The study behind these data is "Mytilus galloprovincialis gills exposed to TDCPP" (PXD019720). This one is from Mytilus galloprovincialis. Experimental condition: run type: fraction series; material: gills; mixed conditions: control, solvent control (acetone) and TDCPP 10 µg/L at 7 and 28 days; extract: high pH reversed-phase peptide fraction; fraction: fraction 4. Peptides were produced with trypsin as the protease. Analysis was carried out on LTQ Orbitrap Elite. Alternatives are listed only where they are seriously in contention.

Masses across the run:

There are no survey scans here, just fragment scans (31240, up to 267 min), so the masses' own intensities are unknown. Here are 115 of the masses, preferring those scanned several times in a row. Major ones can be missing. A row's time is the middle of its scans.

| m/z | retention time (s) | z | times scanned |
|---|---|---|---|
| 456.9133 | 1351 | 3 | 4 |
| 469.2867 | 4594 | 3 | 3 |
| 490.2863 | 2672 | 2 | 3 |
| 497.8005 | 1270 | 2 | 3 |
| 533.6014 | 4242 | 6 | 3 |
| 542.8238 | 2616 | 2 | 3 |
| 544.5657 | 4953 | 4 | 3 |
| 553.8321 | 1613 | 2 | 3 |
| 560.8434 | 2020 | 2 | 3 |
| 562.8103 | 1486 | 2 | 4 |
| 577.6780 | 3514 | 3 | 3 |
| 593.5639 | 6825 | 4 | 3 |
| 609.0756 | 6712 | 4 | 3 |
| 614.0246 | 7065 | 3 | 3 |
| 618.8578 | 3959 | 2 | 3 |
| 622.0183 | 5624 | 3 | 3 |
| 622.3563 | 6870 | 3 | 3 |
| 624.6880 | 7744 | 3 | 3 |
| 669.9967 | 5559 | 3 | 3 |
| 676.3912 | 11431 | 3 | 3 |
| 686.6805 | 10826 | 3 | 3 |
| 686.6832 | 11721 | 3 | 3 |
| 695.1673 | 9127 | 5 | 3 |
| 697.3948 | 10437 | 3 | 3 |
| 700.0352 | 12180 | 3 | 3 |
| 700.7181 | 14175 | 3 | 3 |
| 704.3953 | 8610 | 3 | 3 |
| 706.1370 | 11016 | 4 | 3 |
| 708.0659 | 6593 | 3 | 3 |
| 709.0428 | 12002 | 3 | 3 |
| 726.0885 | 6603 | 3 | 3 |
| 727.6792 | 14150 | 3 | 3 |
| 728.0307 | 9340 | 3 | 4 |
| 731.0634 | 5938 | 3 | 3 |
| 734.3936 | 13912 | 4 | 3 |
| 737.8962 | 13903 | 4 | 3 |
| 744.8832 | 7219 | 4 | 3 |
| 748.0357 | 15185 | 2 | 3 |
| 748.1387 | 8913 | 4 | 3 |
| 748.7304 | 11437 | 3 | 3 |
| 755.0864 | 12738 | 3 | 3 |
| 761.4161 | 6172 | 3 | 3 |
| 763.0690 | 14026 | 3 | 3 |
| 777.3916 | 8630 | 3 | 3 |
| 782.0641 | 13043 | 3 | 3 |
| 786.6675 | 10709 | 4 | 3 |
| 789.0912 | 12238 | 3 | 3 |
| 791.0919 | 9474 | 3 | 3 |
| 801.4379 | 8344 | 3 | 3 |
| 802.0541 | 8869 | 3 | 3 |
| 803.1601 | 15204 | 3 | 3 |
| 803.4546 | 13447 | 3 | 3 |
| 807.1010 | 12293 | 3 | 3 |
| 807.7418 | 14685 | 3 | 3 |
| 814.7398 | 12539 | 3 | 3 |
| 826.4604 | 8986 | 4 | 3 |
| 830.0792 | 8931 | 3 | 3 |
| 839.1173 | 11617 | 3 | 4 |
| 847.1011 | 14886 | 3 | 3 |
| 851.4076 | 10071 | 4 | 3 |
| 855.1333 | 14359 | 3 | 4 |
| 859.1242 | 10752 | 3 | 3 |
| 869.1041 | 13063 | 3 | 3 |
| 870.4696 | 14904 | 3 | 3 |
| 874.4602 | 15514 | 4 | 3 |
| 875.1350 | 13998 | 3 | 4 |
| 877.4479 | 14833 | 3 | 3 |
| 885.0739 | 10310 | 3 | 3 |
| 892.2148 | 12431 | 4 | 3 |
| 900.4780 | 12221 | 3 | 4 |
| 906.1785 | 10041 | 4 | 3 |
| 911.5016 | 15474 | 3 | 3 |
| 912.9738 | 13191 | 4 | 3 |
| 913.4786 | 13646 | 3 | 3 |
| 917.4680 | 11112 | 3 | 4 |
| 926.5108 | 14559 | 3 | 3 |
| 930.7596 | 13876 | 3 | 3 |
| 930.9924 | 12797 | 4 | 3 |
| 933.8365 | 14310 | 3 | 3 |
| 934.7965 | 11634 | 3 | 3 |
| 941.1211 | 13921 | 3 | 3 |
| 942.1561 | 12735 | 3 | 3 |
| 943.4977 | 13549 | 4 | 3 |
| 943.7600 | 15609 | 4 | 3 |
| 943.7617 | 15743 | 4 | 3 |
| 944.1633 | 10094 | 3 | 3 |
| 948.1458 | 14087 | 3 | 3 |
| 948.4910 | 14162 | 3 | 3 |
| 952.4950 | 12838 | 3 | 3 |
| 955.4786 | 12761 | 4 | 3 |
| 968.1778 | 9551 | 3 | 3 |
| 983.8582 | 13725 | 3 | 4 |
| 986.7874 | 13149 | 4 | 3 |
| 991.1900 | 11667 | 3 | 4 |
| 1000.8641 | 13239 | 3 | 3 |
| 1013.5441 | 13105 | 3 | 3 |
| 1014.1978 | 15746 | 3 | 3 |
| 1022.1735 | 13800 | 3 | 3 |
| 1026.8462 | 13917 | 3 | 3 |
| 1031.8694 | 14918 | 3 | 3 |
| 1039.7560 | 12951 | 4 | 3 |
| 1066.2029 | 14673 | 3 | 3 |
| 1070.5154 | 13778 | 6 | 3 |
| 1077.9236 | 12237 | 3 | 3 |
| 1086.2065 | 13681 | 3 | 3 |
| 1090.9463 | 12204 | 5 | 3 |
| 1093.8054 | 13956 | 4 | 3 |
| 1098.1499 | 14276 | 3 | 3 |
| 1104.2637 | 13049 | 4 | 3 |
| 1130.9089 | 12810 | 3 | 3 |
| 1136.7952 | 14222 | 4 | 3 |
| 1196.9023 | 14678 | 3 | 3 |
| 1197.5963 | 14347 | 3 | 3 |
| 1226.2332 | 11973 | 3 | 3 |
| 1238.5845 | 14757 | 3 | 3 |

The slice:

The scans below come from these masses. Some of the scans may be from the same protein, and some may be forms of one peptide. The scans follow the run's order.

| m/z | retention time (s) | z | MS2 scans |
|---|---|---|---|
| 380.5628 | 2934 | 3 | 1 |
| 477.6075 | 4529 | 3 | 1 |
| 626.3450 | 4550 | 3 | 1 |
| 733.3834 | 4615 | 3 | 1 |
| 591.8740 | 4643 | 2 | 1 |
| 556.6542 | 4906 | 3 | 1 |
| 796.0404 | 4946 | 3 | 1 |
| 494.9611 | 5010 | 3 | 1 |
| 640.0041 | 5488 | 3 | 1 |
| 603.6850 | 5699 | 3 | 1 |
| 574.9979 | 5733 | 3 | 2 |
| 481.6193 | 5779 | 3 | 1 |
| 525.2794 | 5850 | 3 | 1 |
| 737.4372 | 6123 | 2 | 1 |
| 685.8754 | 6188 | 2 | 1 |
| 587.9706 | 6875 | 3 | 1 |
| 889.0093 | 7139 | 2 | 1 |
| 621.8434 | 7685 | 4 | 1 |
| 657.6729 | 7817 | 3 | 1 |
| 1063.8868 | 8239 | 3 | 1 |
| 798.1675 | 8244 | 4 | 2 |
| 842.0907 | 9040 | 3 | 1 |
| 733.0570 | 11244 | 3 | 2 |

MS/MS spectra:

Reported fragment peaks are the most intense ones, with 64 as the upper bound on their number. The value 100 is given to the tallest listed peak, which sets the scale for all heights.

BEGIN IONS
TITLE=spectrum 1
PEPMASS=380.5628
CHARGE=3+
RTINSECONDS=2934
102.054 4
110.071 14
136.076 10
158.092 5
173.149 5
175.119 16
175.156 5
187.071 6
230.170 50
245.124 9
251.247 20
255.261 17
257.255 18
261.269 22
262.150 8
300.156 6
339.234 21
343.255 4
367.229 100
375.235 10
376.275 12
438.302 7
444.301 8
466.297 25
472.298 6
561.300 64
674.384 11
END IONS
Possible identities:
  [TMT6plex]-HVIGEISR, probability 99%
Protein: Galactokinase (MGAL_10B005745, A0A8B6GIP4)
Labelled peaks:
b1 367.229
y5 561.300
tag ion 230.170
b2 466.297
a1 339.234
y1 175.119
H immonium 110.071
y6 674.384
y3 375.235
y2-NH3 245.124
y2 262.150
a2 438.302
GE internal 187.071
IGE internal 300.156
y1-NH3 158.092
E immonium 102.054

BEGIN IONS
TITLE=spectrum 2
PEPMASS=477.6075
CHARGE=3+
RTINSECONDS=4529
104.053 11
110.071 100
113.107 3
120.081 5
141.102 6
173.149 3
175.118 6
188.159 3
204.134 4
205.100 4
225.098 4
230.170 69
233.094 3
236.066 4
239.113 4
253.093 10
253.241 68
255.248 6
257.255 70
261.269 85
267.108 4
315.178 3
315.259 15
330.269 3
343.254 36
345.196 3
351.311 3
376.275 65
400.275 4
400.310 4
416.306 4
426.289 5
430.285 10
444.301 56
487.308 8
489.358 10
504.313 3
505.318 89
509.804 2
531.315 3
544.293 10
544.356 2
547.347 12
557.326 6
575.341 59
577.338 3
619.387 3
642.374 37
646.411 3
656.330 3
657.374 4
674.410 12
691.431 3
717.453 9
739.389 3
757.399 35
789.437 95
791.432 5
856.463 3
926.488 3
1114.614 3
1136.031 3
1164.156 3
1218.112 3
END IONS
Possible identities:
  [TMT6plex]-ITMVDHEK[TMT6plex], probability 99%
Protein: Ribosome-binding protein 1 (MGAL_10B058790, A0A8B6D0G8)
Labelled peaks:
H immonium 110.071
b5 789.437
y2 505.318
tag ion 230.170
y1 376.275
b3 575.341
b2 444.301
y3 642.374
b1 343.254
y4 757.399
a1 315.259
a3 547.347
b4 674.410
M immonium 104.053
DH internal 253.093
y2-H2O 487.308
b3-H2O 557.326
b2-H2O 426.289
DH-CO internal 225.098
TM-CO internal 205.100
HE internal 267.108
HE-CO internal 239.113
a2 416.306
a4 646.411
y4-H2O 739.389
b6 926.488
y5 856.463
TM internal 233.094

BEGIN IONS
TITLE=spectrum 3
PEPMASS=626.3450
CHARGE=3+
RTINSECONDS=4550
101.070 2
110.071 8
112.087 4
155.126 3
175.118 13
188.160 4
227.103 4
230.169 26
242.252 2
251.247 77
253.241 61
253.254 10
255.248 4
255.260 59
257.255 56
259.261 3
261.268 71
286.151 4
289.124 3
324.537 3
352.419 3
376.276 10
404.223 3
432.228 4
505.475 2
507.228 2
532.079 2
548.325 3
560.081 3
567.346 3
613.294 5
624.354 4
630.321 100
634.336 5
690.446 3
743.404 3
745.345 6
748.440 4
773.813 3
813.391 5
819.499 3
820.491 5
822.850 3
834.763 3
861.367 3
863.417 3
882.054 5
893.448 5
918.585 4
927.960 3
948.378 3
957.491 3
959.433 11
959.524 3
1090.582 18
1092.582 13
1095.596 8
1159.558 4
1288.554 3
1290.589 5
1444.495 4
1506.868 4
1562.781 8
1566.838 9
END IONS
Possible identities:
  [TMT6plex]-K[TMT6plex]MTVVDDPETQR, probability 99%
Protein: Nebulin (MGAL_10B004626, A0A8B6GWS1)
Labelled peaks:
y5 630.321
tag ion 230.169
y1 175.118
y8 959.433
y6 745.345
y5-NH3 613.294
y11 1290.589
b4 918.585
R-NH3 immonium 112.087
b7 2+ 624.354
y2-NH3 286.151
y10 1159.558
y3 404.223
Q immonium 101.070

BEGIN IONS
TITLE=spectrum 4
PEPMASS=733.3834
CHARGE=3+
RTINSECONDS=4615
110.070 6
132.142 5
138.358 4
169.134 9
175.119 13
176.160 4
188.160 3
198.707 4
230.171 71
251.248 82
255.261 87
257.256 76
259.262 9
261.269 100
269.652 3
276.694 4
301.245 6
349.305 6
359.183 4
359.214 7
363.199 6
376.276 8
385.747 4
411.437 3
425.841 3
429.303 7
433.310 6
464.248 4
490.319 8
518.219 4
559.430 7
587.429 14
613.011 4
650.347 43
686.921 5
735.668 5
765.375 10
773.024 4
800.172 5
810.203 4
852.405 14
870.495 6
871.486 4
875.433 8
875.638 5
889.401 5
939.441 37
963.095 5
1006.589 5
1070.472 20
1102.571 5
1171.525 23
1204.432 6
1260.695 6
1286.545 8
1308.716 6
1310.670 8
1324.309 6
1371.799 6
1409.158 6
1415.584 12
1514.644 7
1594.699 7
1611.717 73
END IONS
Possible identities:
  [TMT6plex]-K[TMT6plex]PVEDTMSSDSVTSTR, probability 99%
Protein: PDZ domain-containing protein (MGAL_10B048500, A0A8B6EFB2)
Labelled peaks:
y15 1611.717
tag ion 230.171
y6 650.347
y9 939.441
y11 1171.525
y10 1070.472
b1 587.429
y8 852.405
y1 175.119
y13 1415.584
y7 765.375
y12 1286.545
y15-NH3 1594.699
a1 559.430
y3 363.199
y4 464.248

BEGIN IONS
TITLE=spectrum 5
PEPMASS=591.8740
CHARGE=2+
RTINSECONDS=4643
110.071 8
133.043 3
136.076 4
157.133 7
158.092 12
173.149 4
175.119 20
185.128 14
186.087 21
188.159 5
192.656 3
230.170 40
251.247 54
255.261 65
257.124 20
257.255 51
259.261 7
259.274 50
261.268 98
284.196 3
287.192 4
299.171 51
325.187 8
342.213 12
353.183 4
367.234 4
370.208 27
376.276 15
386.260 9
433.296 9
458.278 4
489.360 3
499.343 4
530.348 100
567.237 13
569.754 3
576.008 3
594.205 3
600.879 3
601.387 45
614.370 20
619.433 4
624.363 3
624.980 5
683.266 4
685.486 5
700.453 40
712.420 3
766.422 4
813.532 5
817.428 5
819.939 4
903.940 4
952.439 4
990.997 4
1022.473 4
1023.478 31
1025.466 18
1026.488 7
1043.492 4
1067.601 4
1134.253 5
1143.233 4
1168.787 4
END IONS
Possible identities:
  IANAIVAPGK[TMT6plex], probability 99%
Protein: Fructose-bisphosphate aldolase (MGAL_10B028849, A0A8B6BVI8)
Labelled peaks:
y3 530.348
b3 299.171
y4 601.387
y5 700.453
tag ion 230.170
b4 370.208
ANA internal 257.124
y1 376.276
b2 185.128
y5-NH3 2+ 342.213
y2 433.296
VAPG internal 325.187
a2 157.133
y6 813.532
b4-NH3 353.183
AIV internal 284.196

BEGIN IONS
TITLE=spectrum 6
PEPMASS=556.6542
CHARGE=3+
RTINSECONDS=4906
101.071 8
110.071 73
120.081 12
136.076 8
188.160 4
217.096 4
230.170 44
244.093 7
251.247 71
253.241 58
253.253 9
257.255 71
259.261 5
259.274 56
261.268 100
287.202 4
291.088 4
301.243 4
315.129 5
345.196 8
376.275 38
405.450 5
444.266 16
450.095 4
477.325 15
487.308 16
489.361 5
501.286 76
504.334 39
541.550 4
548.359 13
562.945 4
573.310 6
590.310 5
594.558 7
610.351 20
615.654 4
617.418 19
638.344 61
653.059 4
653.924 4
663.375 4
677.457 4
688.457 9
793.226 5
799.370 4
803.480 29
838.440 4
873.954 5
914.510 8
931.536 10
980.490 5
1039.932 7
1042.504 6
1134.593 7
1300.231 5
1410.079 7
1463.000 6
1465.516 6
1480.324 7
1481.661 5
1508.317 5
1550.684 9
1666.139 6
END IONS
Possible identities:
  [TMT6plex]-VDGHVQDAIQK[TMT6plex], probability 99%
Protein: Succinate-semialdehyde dehydrogenase (MGAL_10B030456, A0A8B6FPV6)
Labelled peaks:
b3 501.286
H immonium 110.071
b4 638.344
tag ion 230.170
y2 504.334
y1 376.275
y5 803.480
a4 610.351
y3 617.418
y2-NH3 487.308
b2 444.266
y6 931.536
y4 688.457
y6-NH3 914.510
Q immonium 101.071
QDA internal 315.129
b7 980.490
a1 301.243

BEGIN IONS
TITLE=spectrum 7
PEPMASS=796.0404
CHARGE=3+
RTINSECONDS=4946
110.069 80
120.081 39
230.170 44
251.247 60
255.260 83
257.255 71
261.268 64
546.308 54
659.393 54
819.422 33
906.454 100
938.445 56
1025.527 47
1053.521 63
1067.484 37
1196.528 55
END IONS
Possible identities:
  [TMT6plex]-ASTGIC[Carbamidomethyl]SFHEEGTC[Carbamidomethyl]DEK[TMT6plex], probability 99%
Protein: Fibrillin 1 (MGAL_10B052405, A0A8B6FCU4)
Labelled peaks:
b7 906.454
H immonium 110.069
b8 1053.521
y6 938.445
y8 1196.528
b4 546.308
b5 659.393
a8 1025.527
tag ion 230.170
F immonium 120.081
y7 1067.484
b6 819.422

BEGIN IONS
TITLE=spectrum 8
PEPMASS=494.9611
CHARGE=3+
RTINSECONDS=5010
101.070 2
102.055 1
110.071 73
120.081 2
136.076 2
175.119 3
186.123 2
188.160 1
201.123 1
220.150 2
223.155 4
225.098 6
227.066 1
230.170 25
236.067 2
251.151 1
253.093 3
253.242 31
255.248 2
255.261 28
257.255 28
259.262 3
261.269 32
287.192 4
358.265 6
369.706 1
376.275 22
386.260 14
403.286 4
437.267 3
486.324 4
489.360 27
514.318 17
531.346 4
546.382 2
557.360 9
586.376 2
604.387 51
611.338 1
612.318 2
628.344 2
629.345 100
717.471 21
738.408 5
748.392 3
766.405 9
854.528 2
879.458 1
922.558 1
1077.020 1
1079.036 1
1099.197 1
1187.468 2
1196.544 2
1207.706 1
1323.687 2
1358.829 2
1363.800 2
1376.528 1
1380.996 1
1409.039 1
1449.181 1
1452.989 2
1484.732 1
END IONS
Possible identities:
  [TMT6plex]-GVQDHIDLK[TMT6plex], probability 99%
Protein: Peptidase S8/S53 domain-containing protein (MGAL_10B077605, A0A8B6FRJ1)
Labelled peaks:
b4 629.345
H immonium 110.071
y3 604.387
y2 489.360
tag ion 230.170
y1 376.275
y4 717.471
b3 514.318
b2 386.260
b5 766.405
DH-CO internal 225.098
a2 358.265
a5 738.408
b1 287.192
HI-CO internal 223.155
a3 486.324
b5-H2O 748.392
DH internal 253.093
y5 854.528
b4-NH3 612.318
Q immonium 101.070
y3-H2O 586.376
HI internal 251.151
b4-H2O 611.338

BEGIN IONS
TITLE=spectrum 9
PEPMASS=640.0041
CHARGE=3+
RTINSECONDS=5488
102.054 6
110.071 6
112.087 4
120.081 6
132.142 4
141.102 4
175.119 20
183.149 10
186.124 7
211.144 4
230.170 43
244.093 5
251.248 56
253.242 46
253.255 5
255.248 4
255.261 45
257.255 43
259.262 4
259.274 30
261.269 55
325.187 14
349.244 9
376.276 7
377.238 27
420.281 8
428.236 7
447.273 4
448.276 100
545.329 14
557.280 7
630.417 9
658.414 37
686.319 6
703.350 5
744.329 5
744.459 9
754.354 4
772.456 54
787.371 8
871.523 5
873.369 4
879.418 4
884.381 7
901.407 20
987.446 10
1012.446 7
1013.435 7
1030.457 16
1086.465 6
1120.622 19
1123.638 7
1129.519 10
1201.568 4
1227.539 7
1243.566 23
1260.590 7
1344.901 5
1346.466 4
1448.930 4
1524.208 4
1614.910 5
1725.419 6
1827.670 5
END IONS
Possible identities:
  [TMT6plex]-FAPINVENTEENRR, probability 99%
Protein: Fructose-bisphosphate aldolase (MGAL_10B028849, A0A8B6BVI8)
Labelled peaks:
b2 448.276
b5 772.456
tag ion 230.170
b4 658.414
b1 377.238
y10-NH3 1243.566
y7-NH3 901.407
y1 175.119
y8-NH3 1030.457
PIN internal 325.187
b3 545.329
PI-CO internal 183.149
y9-NH3 1129.519
a4 630.417
a5 744.459
a1 349.244
y6-NH3 787.371
a2 420.281
y3-NH3 428.236
y10 1260.590
y4-NH3 557.280
E immonium 102.054
y5-NH3 686.319
F immonium 120.081
EN internal 244.093
y5 703.350
b6 871.523
R-NH3 immonium 112.087
PI internal 211.144

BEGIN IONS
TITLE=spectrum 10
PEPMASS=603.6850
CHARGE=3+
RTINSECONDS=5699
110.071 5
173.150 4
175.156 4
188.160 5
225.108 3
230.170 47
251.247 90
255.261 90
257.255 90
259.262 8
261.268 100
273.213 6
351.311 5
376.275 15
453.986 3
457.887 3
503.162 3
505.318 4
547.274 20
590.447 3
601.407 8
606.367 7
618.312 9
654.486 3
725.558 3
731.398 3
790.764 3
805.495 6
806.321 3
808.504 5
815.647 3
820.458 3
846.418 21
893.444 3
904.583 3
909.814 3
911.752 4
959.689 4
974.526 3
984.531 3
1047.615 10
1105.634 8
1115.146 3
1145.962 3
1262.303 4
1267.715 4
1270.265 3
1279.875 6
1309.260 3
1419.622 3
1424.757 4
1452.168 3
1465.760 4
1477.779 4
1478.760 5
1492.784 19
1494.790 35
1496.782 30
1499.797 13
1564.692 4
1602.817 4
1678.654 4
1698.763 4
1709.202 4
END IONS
Possible identities:
  [TMT6plex]-AMDALDK[TMT6plex]TEK[TMT6plex], probability 90%
Protein: Ribosome-binding protein 1 (MGAL_10B058790, A0A8B6D0G8)
Labelled peaks:
tag ion 230.170
b6 846.418
b3 547.274
y1 376.275
b4 618.312
y3 606.367
a1 273.213
y2 505.318
b5 731.398

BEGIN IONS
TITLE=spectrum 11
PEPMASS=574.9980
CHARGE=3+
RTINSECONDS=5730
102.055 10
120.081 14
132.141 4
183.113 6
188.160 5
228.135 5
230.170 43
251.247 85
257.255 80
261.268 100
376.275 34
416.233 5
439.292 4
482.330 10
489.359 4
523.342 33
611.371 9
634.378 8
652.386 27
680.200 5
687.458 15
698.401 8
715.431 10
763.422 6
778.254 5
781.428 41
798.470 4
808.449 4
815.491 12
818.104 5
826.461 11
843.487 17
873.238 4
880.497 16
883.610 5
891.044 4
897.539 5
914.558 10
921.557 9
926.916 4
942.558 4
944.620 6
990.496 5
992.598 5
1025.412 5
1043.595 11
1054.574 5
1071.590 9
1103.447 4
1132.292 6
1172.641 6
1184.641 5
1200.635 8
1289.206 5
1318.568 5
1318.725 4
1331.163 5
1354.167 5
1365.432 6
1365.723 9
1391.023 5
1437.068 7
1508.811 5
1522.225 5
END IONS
Possible identities:
  [TMT6plex]-RLESQVEEFK[TMT6plex], probability 99%
Protein: Ribosome-binding protein 1 (MGAL_10B058790, A0A8B6D0G8)
Labelled peaks:
tag ion 230.170
y4 781.428
y1 376.275
y2 523.342
y3 652.386
b5 843.487
y5 880.497
F immonium 120.081
a5 815.491
b5-NH3 826.461
a7 1043.595
b4 715.431
E immonium 102.055
a6 914.558
b2-NH3 482.330
b3-NH3 611.371
b7 1071.590
y3-H2O 634.378
b8 1200.635
b4-NH3 698.401
y4-H2O 763.422
a8 1172.641
b7-NH3 1054.574
b6 942.558

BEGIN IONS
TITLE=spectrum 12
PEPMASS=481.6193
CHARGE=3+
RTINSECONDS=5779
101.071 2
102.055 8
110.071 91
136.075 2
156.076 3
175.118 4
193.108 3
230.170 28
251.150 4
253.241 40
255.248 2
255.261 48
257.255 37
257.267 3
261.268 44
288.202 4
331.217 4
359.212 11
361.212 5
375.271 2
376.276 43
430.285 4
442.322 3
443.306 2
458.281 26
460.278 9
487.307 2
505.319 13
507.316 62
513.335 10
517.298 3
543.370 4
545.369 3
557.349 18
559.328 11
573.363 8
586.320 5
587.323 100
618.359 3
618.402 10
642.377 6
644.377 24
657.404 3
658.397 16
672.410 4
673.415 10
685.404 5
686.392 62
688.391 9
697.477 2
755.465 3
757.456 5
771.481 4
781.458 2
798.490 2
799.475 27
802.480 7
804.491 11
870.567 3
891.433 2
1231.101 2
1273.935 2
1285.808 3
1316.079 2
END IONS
Possible identities:
  [TMT6plex]-EVEVLHMK[TMT6plex], probability 99%
Protein: Uncharacterized protein (MGAL_10B072073, A0A8B6EVW3)
Labelled peaks:
b3 587.323
H immonium 110.071
b4 686.392
y2 507.316
y1 376.276
tag ion 230.170
b5 799.475
b2 458.281
y3 644.377
a4 658.397
b1 359.212
a3 559.328
E immonium 102.055
y4 757.456
a5 771.481
a2 430.285
a1 331.217
LH internal 251.150
b5-H2O 781.458

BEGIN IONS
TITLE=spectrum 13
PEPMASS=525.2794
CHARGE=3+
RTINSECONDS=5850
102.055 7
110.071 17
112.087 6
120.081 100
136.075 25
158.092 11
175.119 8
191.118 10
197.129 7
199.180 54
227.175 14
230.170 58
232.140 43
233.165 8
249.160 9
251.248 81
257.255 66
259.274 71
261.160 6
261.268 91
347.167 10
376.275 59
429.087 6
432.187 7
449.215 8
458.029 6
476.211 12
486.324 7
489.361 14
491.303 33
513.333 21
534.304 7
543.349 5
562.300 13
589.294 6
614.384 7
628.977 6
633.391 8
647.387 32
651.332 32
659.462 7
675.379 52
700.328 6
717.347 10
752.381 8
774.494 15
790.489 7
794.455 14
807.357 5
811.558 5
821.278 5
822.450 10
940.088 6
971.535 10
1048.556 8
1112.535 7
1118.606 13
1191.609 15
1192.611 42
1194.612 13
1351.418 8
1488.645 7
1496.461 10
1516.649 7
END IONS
Possible identities:
  YRELLFTC[Carbamidomethyl]DK[TMT6plex], probability 99%
Protein: Fructose-bisphosphate aldolase (MGAL_10B028849, A0A8B6BVI8)
Labelled peaks:
F immonium 120.081
y1 376.275
tag ion 230.170
b5 675.379
y2 491.303
a5 647.387
y3 651.332
Y immonium 136.075
a6 794.455
b4 562.300
b6 822.450
y4 752.381
b3 449.215
b3-NH3 432.187
E immonium 102.055
a4 534.304
R-NH3 immonium 112.087

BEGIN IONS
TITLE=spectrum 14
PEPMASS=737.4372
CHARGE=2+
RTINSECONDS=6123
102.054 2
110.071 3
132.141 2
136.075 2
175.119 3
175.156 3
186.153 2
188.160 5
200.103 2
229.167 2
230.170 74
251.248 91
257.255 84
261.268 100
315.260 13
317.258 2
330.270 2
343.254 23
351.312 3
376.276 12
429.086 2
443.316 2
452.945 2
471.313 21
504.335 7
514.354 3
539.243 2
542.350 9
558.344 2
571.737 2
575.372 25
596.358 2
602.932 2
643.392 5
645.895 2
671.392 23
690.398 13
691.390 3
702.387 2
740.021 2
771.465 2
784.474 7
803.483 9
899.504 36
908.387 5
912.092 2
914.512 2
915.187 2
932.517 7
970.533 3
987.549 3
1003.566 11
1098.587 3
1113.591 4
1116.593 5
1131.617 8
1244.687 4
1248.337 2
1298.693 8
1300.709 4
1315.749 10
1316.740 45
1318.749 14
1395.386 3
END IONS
Possible identities:
  [TMT6plex]-LQAEIDAQK[TMT6plex], probability 99%
Protein: Ribosome-binding protein 1 (MGAL_10B058790, A0A8B6D0G8)
Labelled peaks:
tag ion 230.170
b6 899.504
y3 575.372
b4 671.392
b1 343.254
b2 471.313
y4 690.398
a1 315.260
y1 376.276
y7 1003.566
b3 542.350
y5 803.483
y8 1131.617
b5 784.474
y6 932.517
y2 504.335
b7 970.533
a3 514.354
a2 443.316
y3-NH3 558.344
E immonium 102.054
y6-H2O 914.512

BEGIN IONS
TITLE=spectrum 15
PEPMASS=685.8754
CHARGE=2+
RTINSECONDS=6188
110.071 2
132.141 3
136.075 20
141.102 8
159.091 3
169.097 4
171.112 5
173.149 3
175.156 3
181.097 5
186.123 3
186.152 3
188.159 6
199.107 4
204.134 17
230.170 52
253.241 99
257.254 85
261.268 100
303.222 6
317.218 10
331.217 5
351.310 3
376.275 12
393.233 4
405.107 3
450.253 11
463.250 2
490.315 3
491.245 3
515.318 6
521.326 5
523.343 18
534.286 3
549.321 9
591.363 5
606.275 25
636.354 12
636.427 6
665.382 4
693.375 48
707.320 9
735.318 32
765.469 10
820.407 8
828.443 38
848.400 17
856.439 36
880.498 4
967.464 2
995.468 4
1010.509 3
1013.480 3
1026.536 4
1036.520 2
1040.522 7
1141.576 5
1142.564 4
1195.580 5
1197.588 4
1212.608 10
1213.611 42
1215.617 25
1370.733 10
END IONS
Possible identities:
  [TMT6plex]-TC[Carbamidomethyl]DEIFK[TMT6plex], probability 99%
Protein: Fibrillin 1 (MGAL_10B052405, A0A8B6FCU4)
Labelled peaks:
tag ion 230.170
b4 735.318
b3 606.275
y2 523.343
b5 848.400
y1 376.275
y4 765.469
precursor 1370.733
a4 707.320
a5 820.407
y6 1040.522
y3 636.427
a1 303.222
b1 331.217
b6 995.468
y5 880.498
b2 491.245
a2 463.250

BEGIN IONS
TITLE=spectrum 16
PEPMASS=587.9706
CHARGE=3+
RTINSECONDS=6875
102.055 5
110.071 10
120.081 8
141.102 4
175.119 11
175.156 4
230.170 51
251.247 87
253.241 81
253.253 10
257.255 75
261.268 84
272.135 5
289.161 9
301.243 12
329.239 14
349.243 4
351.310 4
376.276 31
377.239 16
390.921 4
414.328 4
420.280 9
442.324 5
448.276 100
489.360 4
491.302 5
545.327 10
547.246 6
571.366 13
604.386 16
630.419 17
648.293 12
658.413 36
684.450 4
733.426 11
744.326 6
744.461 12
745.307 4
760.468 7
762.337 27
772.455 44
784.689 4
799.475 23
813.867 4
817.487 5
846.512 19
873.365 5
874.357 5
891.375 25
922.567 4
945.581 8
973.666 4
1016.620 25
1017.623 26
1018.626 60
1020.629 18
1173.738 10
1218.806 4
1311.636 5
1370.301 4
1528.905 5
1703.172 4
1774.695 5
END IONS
Compared with scan 9, this peptide measures about 156.10 Da lighter. Shared peaks include that scan's b1, b2, b3, b4, b5 and y1. Moved by the same mass: that scan's y5 to 547.246 (y4 here).
Possible identities:
  [TMT6plex]-FAPINVENTEENR, probability 99%
Protein: Fructose-bisphosphate aldolase (MGAL_10B028849, A0A8B6BVI8)
Labelled peaks:
b2 448.276
tag ion 230.170
b5 772.455
b4 658.413
y6 762.337
y7 891.375
a4 630.419
b1 377.239
y5 648.293
a5 744.461
y1 175.119
b3 545.327
y2 289.161
a2 420.280
F immonium 120.081
y4 547.246
y6-H2O 744.326
y7-H2O 873.365
y7-NH3 874.357
E immonium 102.055
y2-NH3 272.135
y6-NH3 745.307
a1 349.243

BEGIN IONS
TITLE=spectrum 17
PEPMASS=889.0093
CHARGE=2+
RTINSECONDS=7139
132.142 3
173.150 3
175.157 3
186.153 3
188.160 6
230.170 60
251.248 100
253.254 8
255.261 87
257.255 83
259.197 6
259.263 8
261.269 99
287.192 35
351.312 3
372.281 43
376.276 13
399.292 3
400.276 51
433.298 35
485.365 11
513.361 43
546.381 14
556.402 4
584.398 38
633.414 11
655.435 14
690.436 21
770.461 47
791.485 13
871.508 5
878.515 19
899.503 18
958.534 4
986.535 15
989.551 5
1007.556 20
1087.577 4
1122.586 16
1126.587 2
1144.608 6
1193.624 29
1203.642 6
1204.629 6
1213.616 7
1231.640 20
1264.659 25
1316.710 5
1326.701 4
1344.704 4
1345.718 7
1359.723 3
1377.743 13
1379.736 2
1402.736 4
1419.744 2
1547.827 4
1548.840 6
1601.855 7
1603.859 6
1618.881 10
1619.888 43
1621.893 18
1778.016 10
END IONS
Possible identities:
  [TMT6plex]-GILAADESTGSIGK[TMT6plex], probability 99%
Protein: Fructose-bisphosphate aldolase (MGAL_10B028849, A0A8B6BVI8)
Labelled peaks:
tag ion 230.170
b2 400.276
b6 770.461
b3 513.361
a2 372.281
b4 584.398
b1 287.192
y2 433.298
y10 1193.624
y11 1264.659
y5 690.436
y8 1007.556
b11 1231.640
y7 878.515
b7 899.503
y9 1122.586
b8 986.535
y3 546.381
b5 655.435
y12 1377.743
y6 791.485
y1 376.276
y4 633.414
a3 485.365
b11-H2O 1213.616
a1 259.197
b10 1144.608
a11 1203.642
y8-H2O 989.551
a7 871.508
b9 1087.577
a4 556.402
b12-H2O 1326.701
y12-H2O 1359.723
b10-H2O 1126.587

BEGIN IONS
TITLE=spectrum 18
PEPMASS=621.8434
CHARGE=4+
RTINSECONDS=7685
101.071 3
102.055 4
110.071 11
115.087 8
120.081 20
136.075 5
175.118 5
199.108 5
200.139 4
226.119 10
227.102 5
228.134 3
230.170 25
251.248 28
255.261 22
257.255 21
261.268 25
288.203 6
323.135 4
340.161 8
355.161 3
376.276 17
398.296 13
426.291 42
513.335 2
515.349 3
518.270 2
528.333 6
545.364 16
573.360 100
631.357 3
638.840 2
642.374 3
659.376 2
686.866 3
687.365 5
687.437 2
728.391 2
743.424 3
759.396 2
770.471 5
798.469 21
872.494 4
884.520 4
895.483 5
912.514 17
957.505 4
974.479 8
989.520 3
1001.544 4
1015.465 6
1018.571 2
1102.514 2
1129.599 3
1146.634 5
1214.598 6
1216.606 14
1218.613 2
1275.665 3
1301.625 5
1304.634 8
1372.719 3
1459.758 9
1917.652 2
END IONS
Possible identities:
  [TMT6plex]-PVFPQNLSPEQEDELRK[TMT6plex], probability 99%
Protein: Fructose-bisphosphate aldolase (MGAL_10B028849, A0A8B6BVI8)
Labelled peaks:
b3 573.360
b2 426.291
tag ion 230.170
b5 798.469
F immonium 120.081
b6 912.514
y1 376.276
a3 545.364
a2 398.296
PQ internal 226.119
y10 1459.758
PQN internal 340.161
PE-CO internal 199.108
b6-NH3 895.483
y7 1146.634
a5 770.471
PE internal 227.102
NL-CO internal 200.139
E immonium 102.055
a6 884.520
y6-NH3 1001.544
NL internal 228.134
y9 1372.719
y2-NH3 515.349
y8 1275.665
y9 2+ 686.866
y7-NH3 1129.599
PEQ internal 355.161
Q immonium 101.071
y6 1018.571

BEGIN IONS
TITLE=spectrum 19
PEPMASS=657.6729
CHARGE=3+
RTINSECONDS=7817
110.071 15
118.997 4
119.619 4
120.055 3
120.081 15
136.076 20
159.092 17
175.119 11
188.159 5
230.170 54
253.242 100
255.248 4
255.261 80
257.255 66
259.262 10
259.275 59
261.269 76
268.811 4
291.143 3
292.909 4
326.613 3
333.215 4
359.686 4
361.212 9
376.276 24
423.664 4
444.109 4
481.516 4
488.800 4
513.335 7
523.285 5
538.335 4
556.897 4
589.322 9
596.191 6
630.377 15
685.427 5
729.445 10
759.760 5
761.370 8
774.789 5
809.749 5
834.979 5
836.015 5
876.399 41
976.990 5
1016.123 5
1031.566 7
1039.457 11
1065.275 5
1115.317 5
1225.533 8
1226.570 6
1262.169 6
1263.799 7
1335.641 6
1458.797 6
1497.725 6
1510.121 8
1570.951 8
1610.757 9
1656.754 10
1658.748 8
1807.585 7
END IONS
Possible identities:
  [TMT6plex]-MLDGDDYWVDRK[TMT6plex], probability 99%
Protein: Fibrillin 1 (MGAL_10B052405, A0A8B6FCU4)
Labelled peaks:
tag ion 230.170
b6 876.399
y1 376.276
Y immonium 136.076
W immonium 159.092
y3-NH3 630.377
b7 1039.457
y4-NH3 729.445
b3 589.322
b1 361.212
b5 761.370
b8 1225.533
y10 1497.725
a1 333.215

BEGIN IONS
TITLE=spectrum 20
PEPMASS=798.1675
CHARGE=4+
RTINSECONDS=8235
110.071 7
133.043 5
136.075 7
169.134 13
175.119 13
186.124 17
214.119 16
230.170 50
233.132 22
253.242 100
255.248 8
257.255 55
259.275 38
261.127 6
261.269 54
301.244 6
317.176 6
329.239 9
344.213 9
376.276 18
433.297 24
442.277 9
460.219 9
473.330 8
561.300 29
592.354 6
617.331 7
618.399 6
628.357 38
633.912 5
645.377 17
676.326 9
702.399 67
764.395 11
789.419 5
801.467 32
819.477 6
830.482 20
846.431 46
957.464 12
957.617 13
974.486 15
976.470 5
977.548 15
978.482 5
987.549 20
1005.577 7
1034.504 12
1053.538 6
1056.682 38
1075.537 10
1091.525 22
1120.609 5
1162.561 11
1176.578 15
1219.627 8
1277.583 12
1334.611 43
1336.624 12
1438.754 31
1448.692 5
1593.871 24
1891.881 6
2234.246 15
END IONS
Possible identities:
  [TMT6plex]-VDK[TMT6plex]GVVPLAGTDNEC[Carbamidomethyl]TTQGLDGLSER, probability 99%
Protein: Fructose-bisphosphate aldolase (MGAL_10B028849, A0A8B6BVI8)
Labelled peaks:
tag ion 230.170
y8 846.431
b6 1056.682
y5 561.300
y11 1176.578
y9 974.486
y1 175.119
b5 957.617
y9-NH3 957.464
y12 1336.624
y10 1075.537
y6 676.326
b1 329.239
a1 301.244
y7 789.419
C(cam) immonium 133.043
b8 2+ 633.912

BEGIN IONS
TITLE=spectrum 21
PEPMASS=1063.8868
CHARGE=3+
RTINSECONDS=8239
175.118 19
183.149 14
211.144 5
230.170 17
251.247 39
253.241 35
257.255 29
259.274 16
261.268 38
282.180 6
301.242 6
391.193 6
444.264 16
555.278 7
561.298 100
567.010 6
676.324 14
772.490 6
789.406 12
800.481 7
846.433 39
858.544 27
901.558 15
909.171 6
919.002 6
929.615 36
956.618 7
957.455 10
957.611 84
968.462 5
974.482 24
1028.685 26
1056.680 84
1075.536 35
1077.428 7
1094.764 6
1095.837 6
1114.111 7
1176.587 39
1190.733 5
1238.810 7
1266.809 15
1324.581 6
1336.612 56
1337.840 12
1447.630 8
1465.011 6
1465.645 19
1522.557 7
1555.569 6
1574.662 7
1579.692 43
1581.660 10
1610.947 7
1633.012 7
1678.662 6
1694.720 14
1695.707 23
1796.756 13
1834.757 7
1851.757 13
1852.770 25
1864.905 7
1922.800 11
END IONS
Same neutral mass as scan 20, at another charge and at about the same time. The peaks in common include scan 20's y5, y6, y7, y8, y9, y10, y11 and y12.
Possible identities:
  [TMT6plex]-VDK[TMT6plex]GVVPLAGTDNEC[Carbamidomethyl]TTQGLDGLSER, probability 99%
Protein: Fructose-bisphosphate aldolase (MGAL_10B028849, A0A8B6BVI8)
Labelled peaks:
y5 561.298
b5 957.611
b6 1056.680
y12 1336.612
y14 1579.692
y8 846.433
y11 1176.587
a5 929.615
y10 1075.536
b4 858.544
a6 1028.685
y9 974.482
y13 1465.645
y1 175.118
tag ion 230.170
b2 444.264
b8 1266.809
y6 676.324
PL-CO internal 183.149
y15 1694.720
b9 1337.840
y7 789.406
y9-NH3 957.455
y13-H2O 1447.630
PLAGTD internal 555.278
b12 1610.947
a1 301.242
y3 391.193
PLA internal 282.180
b14-NH3 2+ 919.002
PL internal 211.144

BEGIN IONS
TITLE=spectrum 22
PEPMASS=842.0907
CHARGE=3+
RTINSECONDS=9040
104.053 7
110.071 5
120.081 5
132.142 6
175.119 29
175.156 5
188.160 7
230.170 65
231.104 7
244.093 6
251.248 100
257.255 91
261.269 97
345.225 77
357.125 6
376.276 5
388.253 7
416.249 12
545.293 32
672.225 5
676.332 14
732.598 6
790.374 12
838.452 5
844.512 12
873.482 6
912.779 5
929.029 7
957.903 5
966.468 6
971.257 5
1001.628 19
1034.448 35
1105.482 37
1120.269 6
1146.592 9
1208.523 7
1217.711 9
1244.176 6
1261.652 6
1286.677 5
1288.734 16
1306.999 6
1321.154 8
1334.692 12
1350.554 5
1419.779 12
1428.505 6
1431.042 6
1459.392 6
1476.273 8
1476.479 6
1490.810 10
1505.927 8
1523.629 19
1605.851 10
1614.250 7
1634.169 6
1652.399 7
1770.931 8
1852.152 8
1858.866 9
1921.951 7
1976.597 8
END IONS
Possible identities:
  [TMT6plex]-WEMNEDAMATDK[TMT6plex]LADGIR, probability 99%
Protein: Transaldolase (MGAL_10B014335, A0A8B6FQW6)
Labelled peaks:
y3 345.225
tag ion 230.170
b7 1105.482
b6 1034.448
b2 545.293
y1 175.119
y7 1001.628
b11 1523.629
y10 1288.734
b3 676.332
y11 1419.779
b4 790.374
b1 416.249
y12 1490.810
y13 1605.851
y9 1217.711
M immonium 104.053
a1 388.253
ADG internal 244.093

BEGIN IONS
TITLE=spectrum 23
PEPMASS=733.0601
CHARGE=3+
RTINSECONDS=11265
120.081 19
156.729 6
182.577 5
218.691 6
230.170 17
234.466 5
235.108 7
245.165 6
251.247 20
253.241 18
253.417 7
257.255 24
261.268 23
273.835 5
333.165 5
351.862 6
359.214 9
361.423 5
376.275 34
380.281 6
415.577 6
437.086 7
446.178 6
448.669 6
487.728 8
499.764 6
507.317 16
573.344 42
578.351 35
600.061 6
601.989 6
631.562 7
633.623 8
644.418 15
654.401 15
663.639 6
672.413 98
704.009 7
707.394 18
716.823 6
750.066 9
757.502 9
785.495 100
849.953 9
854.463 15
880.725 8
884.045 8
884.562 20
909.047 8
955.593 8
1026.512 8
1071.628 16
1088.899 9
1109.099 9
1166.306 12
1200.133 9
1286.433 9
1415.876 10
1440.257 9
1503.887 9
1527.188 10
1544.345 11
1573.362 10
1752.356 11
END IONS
Possible identities:
  [TMT6plex]-ELTVIVADTGDFEAMK[TMT6plex], probability 90%
Protein: Transaldolase (MGAL_10B014335, A0A8B6FQW6)
Labelled peaks:
b5 785.495
b4 672.413
b3 573.344
y3 578.351
y1 376.275
b6 884.562
F immonium 120.081
y4 707.394
tag ion 230.170
y2 507.317
a4 644.418
y5 854.463
b4-H2O 654.401
b1 359.214
a5 757.502
b7 955.593
y7 1026.512

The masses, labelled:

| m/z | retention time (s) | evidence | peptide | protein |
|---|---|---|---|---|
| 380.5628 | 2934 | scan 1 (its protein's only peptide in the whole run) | [TMT6plex]-HVIGEISR | Galactokinase (A0A8B6GIP4) (rests on one peptide) |
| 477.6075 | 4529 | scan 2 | [TMT6plex]-ITMVDHEK[TMT6plex] | Ribosome-binding protein 1 (A0A8B6D0G8) |
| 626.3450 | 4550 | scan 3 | [TMT6plex]-K[TMT6plex]MTVVDDPETQR | Nebulin (A0A8B6GWS1) |
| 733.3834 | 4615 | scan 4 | [TMT6plex]-K[TMT6plex]PVEDTMSSDSVTSTR | PDZ domain-containing protein (A0A8B6EFB2) |
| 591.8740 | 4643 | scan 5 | IANAIVAPGK[TMT6plex] | Fructose-bisphosphate aldolase (A0A8B6BVI8) |
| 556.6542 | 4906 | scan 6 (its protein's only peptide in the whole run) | [TMT6plex]-VDGHVQDAIQK[TMT6plex] | Succinate-semialdehyde dehydrogenase (A0A8B6FPV6) (rests on one peptide) |
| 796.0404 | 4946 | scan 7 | [TMT6plex]-ASTGIC[Carbamidomethyl]SFHEEGTC[Carbamidomethyl]DEK[TMT6plex] | Fibrillin 1 (A0A8B6FCU4) |
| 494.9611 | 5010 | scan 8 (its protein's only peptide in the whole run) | [TMT6plex]-GVQDHIDLK[TMT6plex] | Peptidase S8/S53 domain-containing protein (A0A8B6FRJ1) (rests on one peptide) |
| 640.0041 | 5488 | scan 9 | [TMT6plex]-FAPINVENTEENRR | Fructose-bisphosphate aldolase (A0A8B6BVI8) |
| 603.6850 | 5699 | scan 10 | [TMT6plex]-AMDALDK[TMT6plex]TEK[TMT6plex] | Ribosome-binding protein 1 (A0A8B6D0G8) |
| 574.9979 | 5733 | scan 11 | [TMT6plex]-RLESQVEEFK[TMT6plex] | Ribosome-binding protein 1 (A0A8B6D0G8) |
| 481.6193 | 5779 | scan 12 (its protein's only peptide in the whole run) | [TMT6plex]-EVEVLHMK[TMT6plex] | Uncharacterized protein (A0A8B6EVW3) (rests on one peptide) |
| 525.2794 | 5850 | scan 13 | YRELLFTC[Carbamidomethyl]DK[TMT6plex] | Fructose-bisphosphate aldolase (A0A8B6BVI8) |
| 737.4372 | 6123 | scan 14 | [TMT6plex]-LQAEIDAQK[TMT6plex] | Ribosome-binding protein 1 (A0A8B6D0G8) |
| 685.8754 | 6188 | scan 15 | [TMT6plex]-TC[Carbamidomethyl]DEIFK[TMT6plex] | Fibrillin 1 (A0A8B6FCU4) |
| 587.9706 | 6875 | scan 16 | [TMT6plex]-FAPINVENTEENR | Fructose-bisphosphate aldolase (A0A8B6BVI8) |
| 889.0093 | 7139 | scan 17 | [TMT6plex]-GILAADESTGSIGK[TMT6plex] | Fructose-bisphosphate aldolase (A0A8B6BVI8) |
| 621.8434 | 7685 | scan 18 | [TMT6plex]-PVFPQNLSPEQEDELRK[TMT6plex] | Fructose-bisphosphate aldolase (A0A8B6BVI8) |
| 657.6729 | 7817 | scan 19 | [TMT6plex]-MLDGDDYWVDRK[TMT6plex] | Fibrillin 1 (A0A8B6FCU4) |
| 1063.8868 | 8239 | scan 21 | [TMT6plex]-VDK[TMT6plex]GVVPLAGTDNEC[Carbamidomethyl]TTQGLDGLSER | Fructose-bisphosphate aldolase (A0A8B6BVI8) |
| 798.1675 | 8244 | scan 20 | [TMT6plex]-VDK[TMT6plex]GVVPLAGTDNEC[Carbamidomethyl]TTQGLDGLSER | Fructose-bisphosphate aldolase (A0A8B6BVI8) |
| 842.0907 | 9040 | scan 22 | [TMT6plex]-WEMNEDAMATDK[TMT6plex]LADGIR | Transaldolase (A0A8B6FQW6) |
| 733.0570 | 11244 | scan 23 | [TMT6plex]-ELTVIVADTGDFEAMK[TMT6plex] | Transaldolase (A0A8B6FQW6) |

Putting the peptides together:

- Scans 2, 10, 11 and 14: 4 peptides of Ribosome-binding protein 1 (MGAL_10B058790, A0A8B6D0G8). These scans cover residues 309-316, 405-413, 426-435 and 521-530 of its 739 residues.
- Scans 5, 9, 13, 16, 17, 18, 20 and 21: 7 peptides of Fructose-bisphosphate aldolase (MGAL_10B028849, A0A8B6BVI8). These scans cover residues 4-44, 46-59, 61-70 and 111-136 of its 365 residues.
- Scans 7, 15 and 19: 3 peptides of Fibrillin 1 (MGAL_10B052405, A0A8B6FCU4). These scans cover residues 153-169, 363-369 and 458-469 of its 641 residues.
- Scans 22 and 23: 2 peptides of Transaldolase (MGAL_10B014335, A0A8B6FQW6). These scans cover residues 19-34 and 295-312 of its 330 residues.